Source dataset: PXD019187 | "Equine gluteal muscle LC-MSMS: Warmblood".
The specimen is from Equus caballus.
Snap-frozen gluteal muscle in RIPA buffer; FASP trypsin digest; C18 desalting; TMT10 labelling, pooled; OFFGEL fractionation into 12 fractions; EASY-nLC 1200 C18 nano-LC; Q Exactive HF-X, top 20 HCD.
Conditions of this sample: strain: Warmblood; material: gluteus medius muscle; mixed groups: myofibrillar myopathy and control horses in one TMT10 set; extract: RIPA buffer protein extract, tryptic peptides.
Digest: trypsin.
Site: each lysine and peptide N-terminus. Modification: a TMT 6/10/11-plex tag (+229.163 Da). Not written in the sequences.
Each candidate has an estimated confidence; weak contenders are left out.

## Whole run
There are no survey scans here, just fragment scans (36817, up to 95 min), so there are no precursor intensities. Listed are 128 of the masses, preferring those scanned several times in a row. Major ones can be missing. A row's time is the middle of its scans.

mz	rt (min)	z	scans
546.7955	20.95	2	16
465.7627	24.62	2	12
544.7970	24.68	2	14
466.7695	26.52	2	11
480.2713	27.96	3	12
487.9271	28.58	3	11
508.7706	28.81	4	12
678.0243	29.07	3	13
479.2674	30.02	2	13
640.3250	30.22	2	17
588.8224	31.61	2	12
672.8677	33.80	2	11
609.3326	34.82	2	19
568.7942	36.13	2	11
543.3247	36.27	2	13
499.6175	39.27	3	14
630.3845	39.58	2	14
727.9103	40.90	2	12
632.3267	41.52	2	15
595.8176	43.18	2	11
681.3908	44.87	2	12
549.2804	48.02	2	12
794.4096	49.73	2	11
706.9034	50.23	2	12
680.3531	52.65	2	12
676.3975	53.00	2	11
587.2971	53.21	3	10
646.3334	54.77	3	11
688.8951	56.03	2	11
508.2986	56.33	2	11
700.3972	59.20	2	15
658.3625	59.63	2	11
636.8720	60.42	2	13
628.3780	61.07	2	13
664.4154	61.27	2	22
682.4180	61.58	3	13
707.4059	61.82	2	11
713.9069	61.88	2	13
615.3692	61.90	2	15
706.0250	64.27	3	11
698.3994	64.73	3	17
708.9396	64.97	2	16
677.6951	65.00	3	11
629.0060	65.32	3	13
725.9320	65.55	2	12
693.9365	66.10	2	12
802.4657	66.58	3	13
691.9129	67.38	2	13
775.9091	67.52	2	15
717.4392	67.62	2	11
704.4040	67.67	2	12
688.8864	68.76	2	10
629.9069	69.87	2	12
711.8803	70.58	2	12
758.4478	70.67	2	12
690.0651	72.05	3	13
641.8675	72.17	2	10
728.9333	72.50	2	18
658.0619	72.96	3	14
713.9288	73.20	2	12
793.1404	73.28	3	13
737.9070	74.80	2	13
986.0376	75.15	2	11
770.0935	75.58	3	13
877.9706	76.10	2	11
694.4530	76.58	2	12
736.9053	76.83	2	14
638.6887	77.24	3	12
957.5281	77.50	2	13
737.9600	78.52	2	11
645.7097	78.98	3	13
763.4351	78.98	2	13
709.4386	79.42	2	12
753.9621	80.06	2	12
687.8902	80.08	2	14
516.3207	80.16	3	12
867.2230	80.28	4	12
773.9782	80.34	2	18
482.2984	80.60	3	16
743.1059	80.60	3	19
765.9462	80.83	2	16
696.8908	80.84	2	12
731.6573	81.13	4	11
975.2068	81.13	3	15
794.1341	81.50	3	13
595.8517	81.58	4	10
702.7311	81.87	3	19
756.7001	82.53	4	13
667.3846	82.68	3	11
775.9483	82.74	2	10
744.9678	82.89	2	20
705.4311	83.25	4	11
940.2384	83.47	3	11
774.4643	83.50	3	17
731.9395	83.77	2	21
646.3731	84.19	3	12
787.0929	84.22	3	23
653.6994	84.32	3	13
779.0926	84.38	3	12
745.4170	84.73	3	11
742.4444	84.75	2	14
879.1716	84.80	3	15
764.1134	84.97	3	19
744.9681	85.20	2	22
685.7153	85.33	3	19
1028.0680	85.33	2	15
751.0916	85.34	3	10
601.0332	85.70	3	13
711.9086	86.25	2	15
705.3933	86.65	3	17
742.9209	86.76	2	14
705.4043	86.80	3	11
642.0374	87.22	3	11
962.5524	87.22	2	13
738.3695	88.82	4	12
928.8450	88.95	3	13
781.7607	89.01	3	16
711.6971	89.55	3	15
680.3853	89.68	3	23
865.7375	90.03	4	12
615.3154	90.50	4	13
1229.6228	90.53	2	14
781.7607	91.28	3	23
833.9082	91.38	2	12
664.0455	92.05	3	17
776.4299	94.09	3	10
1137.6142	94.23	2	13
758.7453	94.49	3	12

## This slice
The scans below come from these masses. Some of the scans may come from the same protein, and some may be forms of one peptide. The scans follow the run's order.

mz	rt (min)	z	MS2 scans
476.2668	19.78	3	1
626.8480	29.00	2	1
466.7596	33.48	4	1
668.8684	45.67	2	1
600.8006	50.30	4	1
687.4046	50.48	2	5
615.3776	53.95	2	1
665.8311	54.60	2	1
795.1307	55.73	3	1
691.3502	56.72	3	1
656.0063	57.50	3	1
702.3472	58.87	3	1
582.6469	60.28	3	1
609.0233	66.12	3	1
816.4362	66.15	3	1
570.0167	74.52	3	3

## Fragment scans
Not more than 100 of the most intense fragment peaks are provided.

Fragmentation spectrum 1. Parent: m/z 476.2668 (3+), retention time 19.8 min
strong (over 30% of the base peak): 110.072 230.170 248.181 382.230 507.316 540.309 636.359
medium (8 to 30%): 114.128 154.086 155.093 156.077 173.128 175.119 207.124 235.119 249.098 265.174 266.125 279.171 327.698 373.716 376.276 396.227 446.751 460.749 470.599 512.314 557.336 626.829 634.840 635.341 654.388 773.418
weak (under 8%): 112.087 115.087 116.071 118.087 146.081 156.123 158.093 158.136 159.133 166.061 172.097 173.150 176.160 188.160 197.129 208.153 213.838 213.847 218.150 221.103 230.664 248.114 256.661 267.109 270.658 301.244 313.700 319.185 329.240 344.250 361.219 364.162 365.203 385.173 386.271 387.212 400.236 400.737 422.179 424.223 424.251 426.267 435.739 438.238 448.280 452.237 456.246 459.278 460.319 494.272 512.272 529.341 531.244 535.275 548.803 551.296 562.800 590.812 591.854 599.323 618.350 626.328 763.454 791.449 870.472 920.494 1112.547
Peptide: RGNPHEMK
Estimated confidence: 99%
From: NADH dehydrogenase [ubiquinone] 1 alpha subcomplex subunit 10, mitochondrial (NDUFA10, A0A9L0SF30)
Labelled peaks:
m/z 376.276: y1
m/z 507.316: y2
m/z 636.359: y3
m/z 773.418: y4
m/z 387.212: y4^2
m/z 870.472: y5
m/z 435.739: y5^2
m/z 386.271: b1
m/z 557.336: b3
m/z 279.171: b3^2
m/z 654.388: b4
m/z 327.698: b4^2
m/z 791.449: b5
m/z 396.227: b5^2
m/z 920.494: b6
m/z 460.749: b6^2
m/z 618.350: y3-18
m/z 426.267: b2-17
m/z 540.309: b3-17
m/z 270.658: b3-17^2
m/z 319.185: b4-17^2
m/z 452.237: b6-17^2
m/z 529.341: a3
m/z 763.454: a5
m/z 470.599: precursor-17^3
m/z 207.124: PH-28 internal
m/z 235.119: PH internal
m/z 249.098: HE-18 internal
m/z 267.109: HE internal
m/z 364.162: PHE internal
m/z 110.072: immonium H
m/z 112.087: immonium R-17
m/z 230.170: cleaved tag

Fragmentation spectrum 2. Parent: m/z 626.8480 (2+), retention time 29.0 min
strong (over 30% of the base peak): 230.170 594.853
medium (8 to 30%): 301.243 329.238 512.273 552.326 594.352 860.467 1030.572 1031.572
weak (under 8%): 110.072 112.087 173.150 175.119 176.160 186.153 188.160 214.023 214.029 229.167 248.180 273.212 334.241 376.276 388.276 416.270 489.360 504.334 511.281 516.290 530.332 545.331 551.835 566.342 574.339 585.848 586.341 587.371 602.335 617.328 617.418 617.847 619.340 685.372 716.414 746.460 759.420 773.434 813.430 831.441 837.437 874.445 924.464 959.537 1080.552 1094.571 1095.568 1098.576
Peptide: VSGEM[Oxidation]QK
Estimated confidence: 90%
From: 14 kDa phosphohistidine phosphatase (MAMDC4, A0A3Q2I7A4)
Labelled peaks:
m/z 376.276: y1
m/z 504.334: y2
m/z 837.437: y5
m/z 924.464: y6
m/z 329.238: b1
m/z 416.270: b2
m/z 602.335: b4
m/z 587.371: y3-64
m/z 716.414: y4-64
m/z 773.434: y5-64
m/z 860.467: y6-64
m/z 685.372: b5-64
m/z 813.430: b6-64
m/z 301.243: a1
m/z 388.276: a2
m/z 574.339: a4
m/z 594.853: precursor-64^2
m/z 617.847: precursor-18^2
m/z 230.170: cleaved tag

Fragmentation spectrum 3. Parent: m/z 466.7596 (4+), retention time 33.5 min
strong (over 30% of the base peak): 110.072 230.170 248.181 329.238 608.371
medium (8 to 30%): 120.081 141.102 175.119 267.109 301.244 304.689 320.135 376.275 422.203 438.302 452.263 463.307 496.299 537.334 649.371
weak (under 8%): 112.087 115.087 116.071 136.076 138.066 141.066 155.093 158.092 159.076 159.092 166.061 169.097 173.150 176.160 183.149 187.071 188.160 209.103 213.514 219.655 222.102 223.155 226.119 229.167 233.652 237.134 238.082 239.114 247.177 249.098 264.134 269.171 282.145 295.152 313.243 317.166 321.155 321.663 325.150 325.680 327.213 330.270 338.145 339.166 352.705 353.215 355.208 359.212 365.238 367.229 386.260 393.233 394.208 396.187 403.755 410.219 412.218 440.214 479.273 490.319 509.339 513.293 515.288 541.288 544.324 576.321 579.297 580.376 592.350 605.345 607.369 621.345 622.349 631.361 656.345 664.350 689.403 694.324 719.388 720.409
Peptide: VHAAPPSGTPAGESK
Estimated confidence: 99%
From: 14 kDa phosphohistidine phosphatase (MAMDC4, A0A3Q2I7A4)
Labelled peaks:
m/z 376.275: y1
m/z 463.307: y2
m/z 592.350: y3
m/z 649.371: y4
m/z 720.409: y5
m/z 664.350: y12^2
m/z 329.238: b1
m/z 233.652: b2^2
m/z 537.334: b3
m/z 269.171: b3^2
m/z 608.371: b4
m/z 304.689: b4^2
m/z 353.215: b5^2
m/z 631.361: y4-18
m/z 515.288: b9-18^2
m/z 301.244: a1
m/z 438.302: a2
m/z 509.339: a3
m/z 580.376: a4
m/z 141.066: GT-18 internal
m/z 141.102: AP-28 internal
m/z 159.076: GT internal
m/z 169.097: AP internal
m/z 187.071: GE internal
m/z 209.103: HA internal
m/z 226.119: PAG internal
m/z 264.134: PPS-18 internal
m/z 282.145: PPS internal
m/z 339.166: PPSG internal
m/z 440.214: PPSGT internal
m/z 110.072: immonium H
m/z 230.170: cleaved tag

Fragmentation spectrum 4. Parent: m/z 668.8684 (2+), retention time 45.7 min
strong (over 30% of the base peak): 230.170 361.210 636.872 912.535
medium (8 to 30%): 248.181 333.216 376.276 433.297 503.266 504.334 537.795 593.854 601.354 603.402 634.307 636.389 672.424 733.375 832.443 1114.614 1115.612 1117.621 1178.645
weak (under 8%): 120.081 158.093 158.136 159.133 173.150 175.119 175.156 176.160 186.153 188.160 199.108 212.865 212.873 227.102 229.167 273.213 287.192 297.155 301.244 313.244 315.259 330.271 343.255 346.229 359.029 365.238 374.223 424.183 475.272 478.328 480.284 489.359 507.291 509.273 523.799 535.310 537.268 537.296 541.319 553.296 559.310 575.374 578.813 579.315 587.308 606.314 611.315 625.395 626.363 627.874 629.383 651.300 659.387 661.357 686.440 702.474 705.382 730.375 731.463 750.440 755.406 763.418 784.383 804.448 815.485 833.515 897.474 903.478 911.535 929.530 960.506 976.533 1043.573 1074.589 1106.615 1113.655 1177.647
Peptide: MPEM[Oxidation]NLK
Estimated confidence: 50%
Could also be: MPEM[Oxidation]NIK - 50%
Leucine and isoleucine cannot be told apart here.
From: AHNAK nucleoprotein (AHNAK, A0A3Q2HJF2)
Labelled peaks for the first candidate:
m/z 376.276: y1
m/z 489.359: y2
m/z 603.402: y3
m/z 750.440: y4
m/z 976.533: y6
m/z 361.210: b1
m/z 587.308: b3
m/z 686.440: y4-64
m/z 815.485: y5-64
m/z 912.535: y6-64
m/z 784.383: b5-64
m/z 897.474: b6-64
m/z 333.216: a1
m/z 559.310: a3
m/z 636.872: precursor-64^2
m/z 230.170: cleaved tag
Looks chimeric with: GSEMVVAGK (2+), giving b2 374.223, y2 433.297, b3 503.266, y3 504.334, b4 634.307, y5 702.474, b5 733.375, b6 832.443, y6 833.515, b7 903.478, b8 960.506

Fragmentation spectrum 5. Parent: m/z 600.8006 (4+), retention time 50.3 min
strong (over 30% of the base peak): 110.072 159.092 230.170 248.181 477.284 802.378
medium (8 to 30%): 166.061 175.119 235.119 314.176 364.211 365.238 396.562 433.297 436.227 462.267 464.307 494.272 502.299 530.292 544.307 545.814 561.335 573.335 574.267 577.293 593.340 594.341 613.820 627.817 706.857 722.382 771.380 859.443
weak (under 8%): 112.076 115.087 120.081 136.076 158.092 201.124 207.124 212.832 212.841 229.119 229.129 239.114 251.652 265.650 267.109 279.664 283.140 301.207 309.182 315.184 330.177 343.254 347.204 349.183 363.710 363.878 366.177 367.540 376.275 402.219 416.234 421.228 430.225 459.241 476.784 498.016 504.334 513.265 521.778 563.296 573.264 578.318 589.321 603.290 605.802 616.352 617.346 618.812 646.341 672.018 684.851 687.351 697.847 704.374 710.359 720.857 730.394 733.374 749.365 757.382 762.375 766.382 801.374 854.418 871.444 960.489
Peptide: GDRSPEPGQTWTHEVFTAR
Estimated confidence: 99%
From: AHNAK nucleoprotein (AHNAK, A0A3Q2HJF2)
Labelled peaks:
m/z 175.119: y1
m/z 347.204: y3
m/z 494.272: y4
m/z 593.340: y5
m/z 722.382: y6
m/z 859.443: y7
m/z 430.225: y7^2
m/z 960.489: y8
m/z 402.219: b2
m/z 279.664: b3^2
m/z 871.444: b6
m/z 436.227: b6^2
m/z 513.265: b8^2
m/z 577.293: b9^2
m/z 627.817: b10^2
m/z 720.857: b11^2
m/z 771.380: b12^2
m/z 603.290: b14^3
m/z 158.092: y1-17
m/z 229.129: y2-17
m/z 330.177: y3-17
m/z 704.374: y6-18
m/z 314.176: b4-18^2
m/z 854.418: b6-17
m/z 618.812: b10-18^2
m/z 762.375: b12-18^2
m/z 283.140: PGQ internal
m/z 366.177: HEV internal
m/z 110.072: immonium H
m/z 120.081: immonium F
m/z 159.092: immonium W
m/z 230.170: cleaved tag

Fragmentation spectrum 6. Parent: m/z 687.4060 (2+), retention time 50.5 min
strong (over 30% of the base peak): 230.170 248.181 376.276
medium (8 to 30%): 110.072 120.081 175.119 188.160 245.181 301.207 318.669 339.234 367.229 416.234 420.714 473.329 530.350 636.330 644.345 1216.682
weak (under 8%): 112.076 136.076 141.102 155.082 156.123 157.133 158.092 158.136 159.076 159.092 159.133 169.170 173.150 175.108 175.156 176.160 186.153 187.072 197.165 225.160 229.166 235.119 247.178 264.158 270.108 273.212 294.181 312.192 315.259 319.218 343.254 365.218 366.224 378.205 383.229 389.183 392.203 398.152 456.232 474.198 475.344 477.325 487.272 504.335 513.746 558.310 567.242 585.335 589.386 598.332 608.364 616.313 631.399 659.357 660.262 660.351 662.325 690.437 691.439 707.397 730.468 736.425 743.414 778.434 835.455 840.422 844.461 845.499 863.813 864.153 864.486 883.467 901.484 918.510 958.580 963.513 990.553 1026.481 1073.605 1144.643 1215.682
Peptide: ADIDVTGPK
Estimated confidence: 99%
From: AHNAK nucleoprotein (AHNAK, A0A3Q2HJF2)
Labelled peaks:
m/z 376.276: y1
m/z 473.329: y2
m/z 530.350: y3
m/z 631.399: y4
m/z 730.468: y5
m/z 845.499: y6
m/z 958.580: y7
m/z 1073.605: y8
m/z 301.207: b1
m/z 416.234: b2
m/z 644.345: b4
m/z 743.414: b5
m/z 844.461: b6
m/z 901.484: b7
m/z 883.467: b7-18
m/z 273.212: a1
m/z 230.170: cleaved tag

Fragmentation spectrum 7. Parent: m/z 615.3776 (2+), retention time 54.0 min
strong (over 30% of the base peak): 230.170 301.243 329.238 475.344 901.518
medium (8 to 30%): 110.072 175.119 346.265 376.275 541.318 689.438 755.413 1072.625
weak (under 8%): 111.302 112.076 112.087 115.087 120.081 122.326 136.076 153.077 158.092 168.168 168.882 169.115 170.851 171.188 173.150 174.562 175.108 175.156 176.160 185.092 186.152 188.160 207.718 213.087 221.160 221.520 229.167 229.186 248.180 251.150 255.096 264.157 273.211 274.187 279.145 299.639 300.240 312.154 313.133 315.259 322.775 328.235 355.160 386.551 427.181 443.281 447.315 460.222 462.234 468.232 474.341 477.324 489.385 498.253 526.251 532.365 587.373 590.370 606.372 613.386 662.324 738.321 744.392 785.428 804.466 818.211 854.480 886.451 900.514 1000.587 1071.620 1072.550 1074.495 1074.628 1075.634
Peptide: VPDVDVK
Estimated confidence: 99%
From: AHNAK nucleoprotein (AHNAK, A0A3Q2HJF2)
Labelled peaks:
m/z 376.275: y1
m/z 475.344: y2
m/z 590.370: y3
m/z 689.438: y4
m/z 804.466: y5
m/z 901.518: y6
m/z 329.238: b1
m/z 541.318: b3
m/z 755.413: b5
m/z 854.480: b6
m/z 301.243: a1
m/z 606.372: precursor-18^2
m/z 185.092: PD-28 internal
m/z 213.087: PD internal
m/z 312.154: PDV internal
m/z 427.181: PDVD internal
m/z 526.251: PDVDV internal
m/z 230.170: cleaved tag

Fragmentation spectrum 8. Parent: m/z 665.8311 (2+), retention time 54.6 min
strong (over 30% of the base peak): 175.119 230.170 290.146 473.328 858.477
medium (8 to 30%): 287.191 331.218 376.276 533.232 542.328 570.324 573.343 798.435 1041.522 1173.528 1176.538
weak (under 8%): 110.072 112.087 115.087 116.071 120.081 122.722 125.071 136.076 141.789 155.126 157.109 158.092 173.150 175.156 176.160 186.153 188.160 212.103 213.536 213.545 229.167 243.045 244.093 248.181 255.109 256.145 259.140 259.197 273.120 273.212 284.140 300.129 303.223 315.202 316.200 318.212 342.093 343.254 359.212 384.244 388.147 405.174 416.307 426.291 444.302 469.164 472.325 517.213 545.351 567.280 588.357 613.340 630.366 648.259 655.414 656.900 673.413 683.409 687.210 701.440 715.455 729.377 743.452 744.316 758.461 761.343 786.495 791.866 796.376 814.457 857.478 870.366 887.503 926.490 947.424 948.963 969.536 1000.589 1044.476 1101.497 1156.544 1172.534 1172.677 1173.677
Peptide: GPWLDQDDR
Estimated confidence: 99%
From: NADH dehydrogenase [ubiquinone] 1 alpha subcomplex subunit 10, mitochondrial (NDUFA10, A0A9L0SF30)
Labelled peaks:
m/z 175.119: y1
m/z 290.146: y2
m/z 405.174: y3
m/z 533.232: y4
m/z 648.259: y5
m/z 761.343: y6
m/z 947.424: y7
m/z 1044.476: y8
m/z 287.191: b1
m/z 384.244: b2
m/z 570.324: b3
m/z 683.409: b4
m/z 798.435: b5
m/z 926.490: b6
m/z 1041.522: b7
m/z 1156.544: b8
m/z 157.109: y1-18
m/z 158.092: y1-17
m/z 273.120: y2-17
m/z 388.147: y3-17
m/z 744.316: y6-17
m/z 259.197: a1
m/z 542.328: a3
m/z 655.414: a4
m/z 112.087: immonium R-17
m/z 230.170: cleaved tag
Looks chimeric with: TLEGIDPK (2+), giving y1 376.276, b2 444.302, y2 473.328, b3 573.343, y3 588.357, b4 630.366, y4 701.440, b5 743.452, y5 758.461, b6 858.477, y6 887.503, y7 1000.589

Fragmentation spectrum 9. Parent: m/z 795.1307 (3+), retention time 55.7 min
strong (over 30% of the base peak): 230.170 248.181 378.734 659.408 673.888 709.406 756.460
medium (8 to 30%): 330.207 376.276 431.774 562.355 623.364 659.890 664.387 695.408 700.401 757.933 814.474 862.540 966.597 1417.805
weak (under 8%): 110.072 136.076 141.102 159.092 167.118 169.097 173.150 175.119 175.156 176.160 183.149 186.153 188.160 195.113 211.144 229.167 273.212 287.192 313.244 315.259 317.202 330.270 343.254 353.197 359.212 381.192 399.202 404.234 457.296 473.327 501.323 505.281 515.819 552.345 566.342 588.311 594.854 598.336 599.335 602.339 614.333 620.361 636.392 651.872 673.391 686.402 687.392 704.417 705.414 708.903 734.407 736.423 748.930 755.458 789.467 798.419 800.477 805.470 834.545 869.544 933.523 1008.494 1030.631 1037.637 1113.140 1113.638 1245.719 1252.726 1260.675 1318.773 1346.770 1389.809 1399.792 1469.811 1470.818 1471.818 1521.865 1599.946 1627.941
Peptide: SSTKPATGGTAPLPPWK
Estimated confidence: 99%
From: Zyxin (ZYX, F7DZB2)
Labelled peaks:
m/z 376.276: y1
m/z 562.355: y2
m/z 659.408: y3
m/z 330.207: y3^2
m/z 756.460: y4
m/z 378.734: y4^2
m/z 869.544: y5
m/z 966.597: y6
m/z 1037.637: y7
m/z 1252.726: y10
m/z 1521.865: y13
m/z 317.202: b1
m/z 404.234: b2
m/z 505.281: b3
m/z 862.540: b4
m/z 431.774: b4^2
m/z 1030.631: b6
m/z 515.819: b6^2
m/z 566.342: b7^2
m/z 594.854: b8^2
m/z 1245.719: b9
m/z 623.364: b9^2
m/z 1346.770: b10
m/z 673.888: b10^2
m/z 1417.805: b11
m/z 709.406: b11^2
m/z 757.933: b12^2
m/z 1627.941: b13
m/z 814.474: b13^2
m/z 1399.792: b11-18
m/z 700.401: b11-18^2
m/z 748.930: b12-18^2
m/z 805.470: b13-18^2
m/z 834.545: a4
m/z 1318.773: a10
m/z 1389.809: a11
m/z 1599.946: a13
m/z 789.467: precursor-17^3
m/z 141.102: PA-28 internal
m/z 167.118: PP-28 internal
m/z 169.097: PA internal
m/z 183.149: PL-28 internal
m/z 195.113: PP internal
m/z 211.144: PL internal
m/z 381.192: PPW internal
m/z 159.092: immonium W
m/z 230.170: cleaved tag

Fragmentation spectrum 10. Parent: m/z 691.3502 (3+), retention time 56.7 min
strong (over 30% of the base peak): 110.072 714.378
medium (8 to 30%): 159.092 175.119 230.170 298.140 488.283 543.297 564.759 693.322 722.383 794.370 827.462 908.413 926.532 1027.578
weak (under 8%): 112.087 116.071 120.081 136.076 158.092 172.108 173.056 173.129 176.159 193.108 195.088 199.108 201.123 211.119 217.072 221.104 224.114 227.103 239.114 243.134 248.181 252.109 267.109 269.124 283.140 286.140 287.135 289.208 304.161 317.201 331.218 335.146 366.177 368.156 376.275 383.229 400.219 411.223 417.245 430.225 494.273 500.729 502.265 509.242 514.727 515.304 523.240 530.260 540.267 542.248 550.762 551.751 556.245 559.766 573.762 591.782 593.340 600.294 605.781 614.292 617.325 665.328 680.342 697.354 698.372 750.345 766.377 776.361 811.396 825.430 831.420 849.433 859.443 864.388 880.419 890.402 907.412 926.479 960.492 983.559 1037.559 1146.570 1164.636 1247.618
Compared with scan 5, this peptide measures about 328.14 Da lighter. Shared peaks include scan 5's y1, y4, y5, y6, y7, y7^2 and y8. Moved by the same mass: scan 5's b6 to 543.297 (b3 here).
Peptide: SPEPGQTWTHEVFTAR
Estimated confidence: 99%
From: AHNAK nucleoprotein (AHNAK, A0A3Q2HJF2)
Labelled peaks:
m/z 175.119: y1
m/z 494.273: y4
m/z 593.340: y5
m/z 722.383: y6
m/z 859.443: y7
m/z 430.225: y7^2
m/z 960.492: y8
m/z 1146.570: y9
m/z 1247.618: y10
m/z 317.201: b1
m/z 543.297: b3
m/z 825.430: b6
m/z 926.479: b7
m/z 158.092: y1-17
m/z 289.208: a1
m/z 515.304: a3
m/z 269.124: GQT-18 internal
m/z 283.140: PGQ internal
m/z 287.135: GQT internal
m/z 366.177: HEV internal
m/z 368.156: THE internal
m/z 509.242: PEPGQ internal
m/z 110.072: immonium H
m/z 112.087: immonium R-17
m/z 120.081: immonium F
m/z 159.092: immonium W
m/z 230.170: cleaved tag

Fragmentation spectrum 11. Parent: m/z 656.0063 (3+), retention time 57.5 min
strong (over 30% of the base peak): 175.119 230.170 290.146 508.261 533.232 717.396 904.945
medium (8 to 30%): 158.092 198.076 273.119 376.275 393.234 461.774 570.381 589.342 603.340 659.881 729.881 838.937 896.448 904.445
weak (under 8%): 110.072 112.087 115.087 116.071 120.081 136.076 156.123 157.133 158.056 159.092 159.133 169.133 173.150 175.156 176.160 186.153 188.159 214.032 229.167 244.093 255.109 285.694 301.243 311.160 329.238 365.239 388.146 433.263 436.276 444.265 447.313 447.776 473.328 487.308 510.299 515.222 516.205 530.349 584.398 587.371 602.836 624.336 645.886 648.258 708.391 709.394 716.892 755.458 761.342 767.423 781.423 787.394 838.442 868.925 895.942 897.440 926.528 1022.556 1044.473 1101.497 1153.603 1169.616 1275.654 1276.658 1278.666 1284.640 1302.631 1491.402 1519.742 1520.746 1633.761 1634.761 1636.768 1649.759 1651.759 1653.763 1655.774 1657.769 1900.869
Against scan 8, this peptide measures about 635.35 Da heavier. The peaks in common include that scan's y1, y2, y4, y5, y6 and y8.
Peptide: YDKGPWLDQDDR
Estimated confidence: 99%
From: NADH dehydrogenase [ubiquinone] 1 alpha subcomplex subunit 10, mitochondrial (NDUFA10, A0A9L0SF30)
Labelled peaks:
m/z 175.119: y1
m/z 290.146: y2
m/z 533.232: y4
m/z 648.258: y5
m/z 761.342: y6
m/z 1044.473: y8
m/z 1101.497: y9
m/z 729.881: y10^2
m/z 787.394: y11^2
m/z 393.234: b1
m/z 508.261: b2
m/z 433.263: b3^2
m/z 461.774: b4^2
m/z 510.299: b5^2
m/z 603.340: b6^2
m/z 659.881: b7^2
m/z 717.396: b8^2
m/z 781.423: b9^2
m/z 838.937: b10^2
m/z 896.448: b11^2
m/z 158.092: y1-17
m/z 273.119: y2-17
m/z 388.146: y3-17
m/z 515.222: y4-18
m/z 516.205: y4-17
m/z 708.391: b8-18^2
m/z 365.239: a1
m/z 244.093: DQ internal
m/z 112.087: immonium R-17
m/z 136.076: immonium Y
m/z 159.092: immonium W
m/z 230.170: cleaved tag

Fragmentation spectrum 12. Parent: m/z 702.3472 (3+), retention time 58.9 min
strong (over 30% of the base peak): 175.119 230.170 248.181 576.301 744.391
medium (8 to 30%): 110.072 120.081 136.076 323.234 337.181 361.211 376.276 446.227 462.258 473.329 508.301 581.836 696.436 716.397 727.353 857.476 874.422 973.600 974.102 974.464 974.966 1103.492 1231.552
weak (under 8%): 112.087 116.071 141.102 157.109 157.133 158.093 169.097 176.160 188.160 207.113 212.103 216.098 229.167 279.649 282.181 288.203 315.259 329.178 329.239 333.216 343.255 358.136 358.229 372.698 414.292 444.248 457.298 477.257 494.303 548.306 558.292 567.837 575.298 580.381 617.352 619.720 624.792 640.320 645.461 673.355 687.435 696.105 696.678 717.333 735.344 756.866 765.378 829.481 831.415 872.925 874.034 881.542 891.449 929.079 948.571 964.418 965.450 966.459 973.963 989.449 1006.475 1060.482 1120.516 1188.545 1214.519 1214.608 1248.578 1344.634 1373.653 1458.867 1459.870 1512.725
Peptide: MTNPAIQNDFSYYRR
Estimated confidence: 99%
From: CYFIP related Rac1 interactor B (CYRIB, A0A9L0SSS2)
Labelled peaks:
m/z 175.119: y1
m/z 329.178: y4^2
m/z 372.698: y5^2
m/z 891.449: y6
m/z 446.227: y6^2
m/z 1006.475: y7
m/z 1120.516: y8
m/z 1248.578: y9
m/z 624.792: y9^2
m/z 765.378: y12^2
m/z 872.925: y14^2
m/z 361.211: b1
m/z 462.258: b2
m/z 576.301: b3
m/z 673.355: b4
m/z 744.391: b5
m/z 857.476: b6
m/z 1214.608: b9
m/z 157.109: y1-18
m/z 158.093: y1-17
m/z 477.257: y3-17
m/z 640.320: y4-17
m/z 874.422: y6-17
m/z 989.449: y7-17
m/z 1103.492: y8-17
m/z 1231.552: y9-17
m/z 1512.725: y12-17
m/z 756.866: y12-17^2
m/z 444.248: b2-18
m/z 558.292: b3-18
m/z 333.216: a1
m/z 548.306: a3
m/z 716.397: a5
m/z 829.481: a6
m/z 696.678: precursor-17^3
m/z 141.102: PA-28 internal
m/z 169.097: PA internal
m/z 212.103: NP internal
m/z 216.098: TN internal
m/z 282.181: PAI internal
m/z 358.136: QND internal
m/z 112.087: immonium R-17
m/z 120.081: immonium F
m/z 136.076: immonium Y
m/z 230.170: cleaved tag

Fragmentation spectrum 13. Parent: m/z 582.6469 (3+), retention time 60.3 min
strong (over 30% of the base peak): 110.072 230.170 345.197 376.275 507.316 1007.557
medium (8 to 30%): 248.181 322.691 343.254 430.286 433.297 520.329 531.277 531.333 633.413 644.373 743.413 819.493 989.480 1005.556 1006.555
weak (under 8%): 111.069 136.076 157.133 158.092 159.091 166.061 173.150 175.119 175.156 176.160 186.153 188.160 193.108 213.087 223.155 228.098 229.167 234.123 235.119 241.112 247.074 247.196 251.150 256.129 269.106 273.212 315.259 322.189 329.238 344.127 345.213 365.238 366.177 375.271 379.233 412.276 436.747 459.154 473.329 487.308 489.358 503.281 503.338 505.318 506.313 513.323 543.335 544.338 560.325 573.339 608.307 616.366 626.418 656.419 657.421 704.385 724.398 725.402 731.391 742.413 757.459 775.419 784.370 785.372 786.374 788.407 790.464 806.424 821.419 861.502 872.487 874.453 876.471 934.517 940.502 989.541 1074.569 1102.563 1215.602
Peptide: ISTPDMDLHMK
Estimated confidence: 99%
From: AHNAK nucleoprotein (AHNAK, A0A3Q2HJF2)
Labelled peaks:
m/z 376.275: y1
m/z 507.316: y2
m/z 644.373: y3
m/z 322.691: y3^2
m/z 757.459: y4
m/z 379.233: y4^2
m/z 872.487: y5
m/z 436.747: y5^2
m/z 1215.602: y8
m/z 608.307: y8^2
m/z 343.254: b1
m/z 430.286: b2
m/z 531.333: b3
m/z 743.413: b5
m/z 874.453: b6
m/z 989.480: b7
m/z 1102.563: b8
m/z 412.276: b2-18
m/z 513.323: b3-18
m/z 725.402: b5-18
m/z 315.259: a1
m/z 503.338: a3
m/z 1074.569: a8
m/z 213.087: PD internal
m/z 223.155: LH-28 internal
m/z 241.112: HM-28 internal
m/z 247.074: DM internal
m/z 251.150: LH internal
m/z 269.106: HM internal
m/z 344.127: PDM internal
m/z 366.177: DLH internal
m/z 459.154: PDMD internal
m/z 110.072: immonium H
m/z 230.170: cleaved tag

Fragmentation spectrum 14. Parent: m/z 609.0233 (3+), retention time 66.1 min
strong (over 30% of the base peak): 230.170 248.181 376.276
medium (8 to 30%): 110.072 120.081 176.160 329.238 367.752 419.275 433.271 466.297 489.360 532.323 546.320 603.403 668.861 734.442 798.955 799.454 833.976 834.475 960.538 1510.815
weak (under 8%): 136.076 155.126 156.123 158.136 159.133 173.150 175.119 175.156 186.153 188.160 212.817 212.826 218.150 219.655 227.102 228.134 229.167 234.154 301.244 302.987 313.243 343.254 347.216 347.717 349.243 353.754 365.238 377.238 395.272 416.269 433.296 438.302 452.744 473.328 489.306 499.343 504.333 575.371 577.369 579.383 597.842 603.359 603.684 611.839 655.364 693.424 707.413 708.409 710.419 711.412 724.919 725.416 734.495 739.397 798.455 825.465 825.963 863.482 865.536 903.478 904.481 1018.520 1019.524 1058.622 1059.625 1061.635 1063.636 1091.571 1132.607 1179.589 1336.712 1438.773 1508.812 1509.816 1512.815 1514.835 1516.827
Peptide: FKMPEMNLK
Estimated confidence: 50%
Could also be: FKMPEMNIK - 50%
Leucine and isoleucine cannot be told apart here.
From: AHNAK nucleoprotein (AHNAK, A0A3Q2HJF2)
Labelled peaks for the first candidate:
m/z 376.276: y1
m/z 489.360: y2
m/z 603.403: y3
m/z 734.442: y4
m/z 863.482: y5
m/z 960.538: y6
m/z 1091.571: y7
m/z 724.919: y8^2
m/z 377.238: b1
m/z 734.495: b2
m/z 367.752: b2^2
m/z 865.536: b3
m/z 433.271: b3^2
m/z 546.320: b5^2
m/z 611.839: b6^2
m/z 1336.712: b7
m/z 668.861: b7^2
m/z 349.243: a1
m/z 120.081: immonium F
m/z 230.170: cleaved tag
m/z 725.416: y8^2 iso1

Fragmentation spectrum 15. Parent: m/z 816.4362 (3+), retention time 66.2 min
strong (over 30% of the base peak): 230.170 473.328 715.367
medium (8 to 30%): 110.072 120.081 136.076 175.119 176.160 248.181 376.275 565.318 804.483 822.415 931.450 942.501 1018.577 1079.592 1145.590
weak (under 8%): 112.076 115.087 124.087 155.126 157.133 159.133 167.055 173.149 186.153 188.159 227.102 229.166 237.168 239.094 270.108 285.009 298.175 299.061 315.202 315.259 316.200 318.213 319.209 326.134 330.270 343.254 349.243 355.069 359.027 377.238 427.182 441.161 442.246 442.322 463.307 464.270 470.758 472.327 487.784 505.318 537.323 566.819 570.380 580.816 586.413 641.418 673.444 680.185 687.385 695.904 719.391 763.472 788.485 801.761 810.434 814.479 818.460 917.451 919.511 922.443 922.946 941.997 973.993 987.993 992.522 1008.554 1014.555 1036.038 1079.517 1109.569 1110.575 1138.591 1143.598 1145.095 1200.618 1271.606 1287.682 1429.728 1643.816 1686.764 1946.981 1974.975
Peptide: FSTPGVRGEGPDVDMSLPK
Estimated confidence: 99%
From: AHNAK nucleoprotein (AHNAK, A0A3Q2HJF2)
Labelled peaks:
m/z 376.275: y1
m/z 473.328: y2
m/z 237.168: y2^2
m/z 586.413: y3
m/z 673.444: y4
m/z 804.483: y5
m/z 919.511: y6
m/z 1018.577: y7
m/z 1287.682: y10
m/z 941.997: y16^2
m/z 992.522: y17^2
m/z 1036.038: y18^2
m/z 377.238: b1
m/z 464.270: b2
m/z 565.318: b3
m/z 719.391: b5
m/z 818.460: b6
m/z 487.784: b7^2
m/z 580.816: b9^2
m/z 1429.728: b12
m/z 715.367: b12^2
m/z 1643.816: b14
m/z 822.415: b14^2
m/z 931.450: b16^2
m/z 1974.975: b17
m/z 987.993: b17^2
m/z 1014.555: b8-17
m/z 1143.598: b9-17
m/z 1200.618: b10-17
m/z 922.443: b16-18^2
m/z 922.946: b16-17^2
m/z 349.243: a1
m/z 537.323: a3
m/z 1946.981: a17
m/z 810.434: precursor-18^3
m/z 270.108: GPD internal
m/z 298.175: SLP internal
m/z 427.182: PDVD internal
m/z 442.246: VRGE internal
m/z 120.081: immonium F
m/z 230.170: cleaved tag

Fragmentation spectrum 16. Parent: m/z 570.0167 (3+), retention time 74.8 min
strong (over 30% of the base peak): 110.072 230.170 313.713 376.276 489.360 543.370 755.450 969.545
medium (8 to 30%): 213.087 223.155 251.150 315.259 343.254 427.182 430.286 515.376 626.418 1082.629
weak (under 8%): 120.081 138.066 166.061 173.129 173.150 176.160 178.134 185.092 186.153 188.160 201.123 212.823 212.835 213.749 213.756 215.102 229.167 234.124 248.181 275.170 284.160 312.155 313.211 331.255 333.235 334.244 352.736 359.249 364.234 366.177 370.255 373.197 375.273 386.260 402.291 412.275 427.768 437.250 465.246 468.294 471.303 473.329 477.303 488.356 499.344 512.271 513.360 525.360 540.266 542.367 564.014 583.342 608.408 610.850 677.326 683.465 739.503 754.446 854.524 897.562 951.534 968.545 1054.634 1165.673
Peptide: ISLPDVDLHLK
Estimated confidence: 99%
From: AHNAK nucleoprotein (AHNAK, A0A3Q2HJF2)
Labelled peaks:
m/z 376.276: y1
m/z 489.360: y2
m/z 626.418: y3
m/z 313.713: y3^2
m/z 739.503: y4
m/z 370.255: y4^2
m/z 427.768: y5^2
m/z 477.303: y6^2
m/z 1165.673: y8
m/z 583.342: y8^2
m/z 343.254: b1
m/z 430.286: b2
m/z 543.370: b3
m/z 755.450: b5
m/z 854.524: b6
m/z 969.545: b7
m/z 1082.629: b8
m/z 359.249: y1-17
m/z 608.408: y3-18
m/z 468.294: y6-18^2
m/z 412.275: b2-18
m/z 525.360: b3-18
m/z 951.534: b7-18
m/z 315.259: a1
m/z 402.291: a2
m/z 515.376: a3
m/z 1054.634: a8
m/z 564.014: precursor-18^3
m/z 173.129: SL-28 internal
m/z 185.092: PD-28 internal
m/z 201.123: SL internal
m/z 213.087: PD internal
m/z 215.102: DV internal
m/z 223.155: LH-28 internal
m/z 251.150: LH internal
m/z 312.155: PDV internal
m/z 364.234: LHL internal
m/z 366.177: DLH internal
m/z 427.182: PDVD internal
m/z 465.246: VDLH internal
m/z 540.266: PDVDL internal
m/z 677.326: PDVDLH internal
m/z 110.072: immonium H
m/z 230.170: cleaved tag

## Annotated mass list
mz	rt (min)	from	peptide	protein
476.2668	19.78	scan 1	RGNPHEMK	NDUFA10
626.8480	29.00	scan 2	VSGEM[Oxidation]QK	MAMDC4
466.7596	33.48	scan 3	VHAAPPSGTPAGESK	MAMDC4
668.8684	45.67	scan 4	MPEM[Oxidation]NLK (I or L uncertain)	AHNAK
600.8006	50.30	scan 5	GDRSPEPGQTWTHEVFTAR	AHNAK
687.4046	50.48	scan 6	ADIDVTGPK	AHNAK
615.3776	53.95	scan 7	VPDVDVK	AHNAK
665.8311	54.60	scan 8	GPWLDQDDR	NDUFA10
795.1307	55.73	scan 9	SSTKPATGGTAPLPPWK	ZYX
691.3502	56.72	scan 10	SPEPGQTWTHEVFTAR	AHNAK
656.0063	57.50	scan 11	YDKGPWLDQDDR	NDUFA10
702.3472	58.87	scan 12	MTNPAIQNDFSYYRR	CYRIB
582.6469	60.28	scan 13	ISTPDMDLHMK	AHNAK
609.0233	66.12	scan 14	FKMPEMNLK (I or L uncertain)	AHNAK
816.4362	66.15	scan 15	FSTPGVRGEGPDVDMSLPK	AHNAK
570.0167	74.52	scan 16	ISLPDVDLHLK	AHNAK

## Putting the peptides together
- Scans 1, 8 and 11: 3 peptides of NADH dehydrogenase [ubiquinone] 1 alpha subcomplex subunit 10, mitochondrial (NDUFA10, A0A9L0SF30). These scans cover residues 221-228 and 278-289 of its 382 residues.
- Scans 2 and 3: 2 peptides of 14 kDa phosphohistidine phosphatase (MAMDC4, A0A3Q2I7A4). These scans cover residues 27-41 and 60-66 of its 125 residues.
- Scans 4, 5, 6, 7, 10, 13, 14, 15 and 16: 9 peptides of AHNAK nucleoprotein (AHNAK, A0A3Q2HJF2). These scans cover residues 91-109, 636-654, 806-814, 818-828, 946-956, 1098-1104 and 1153-1161 of its 5885 residues.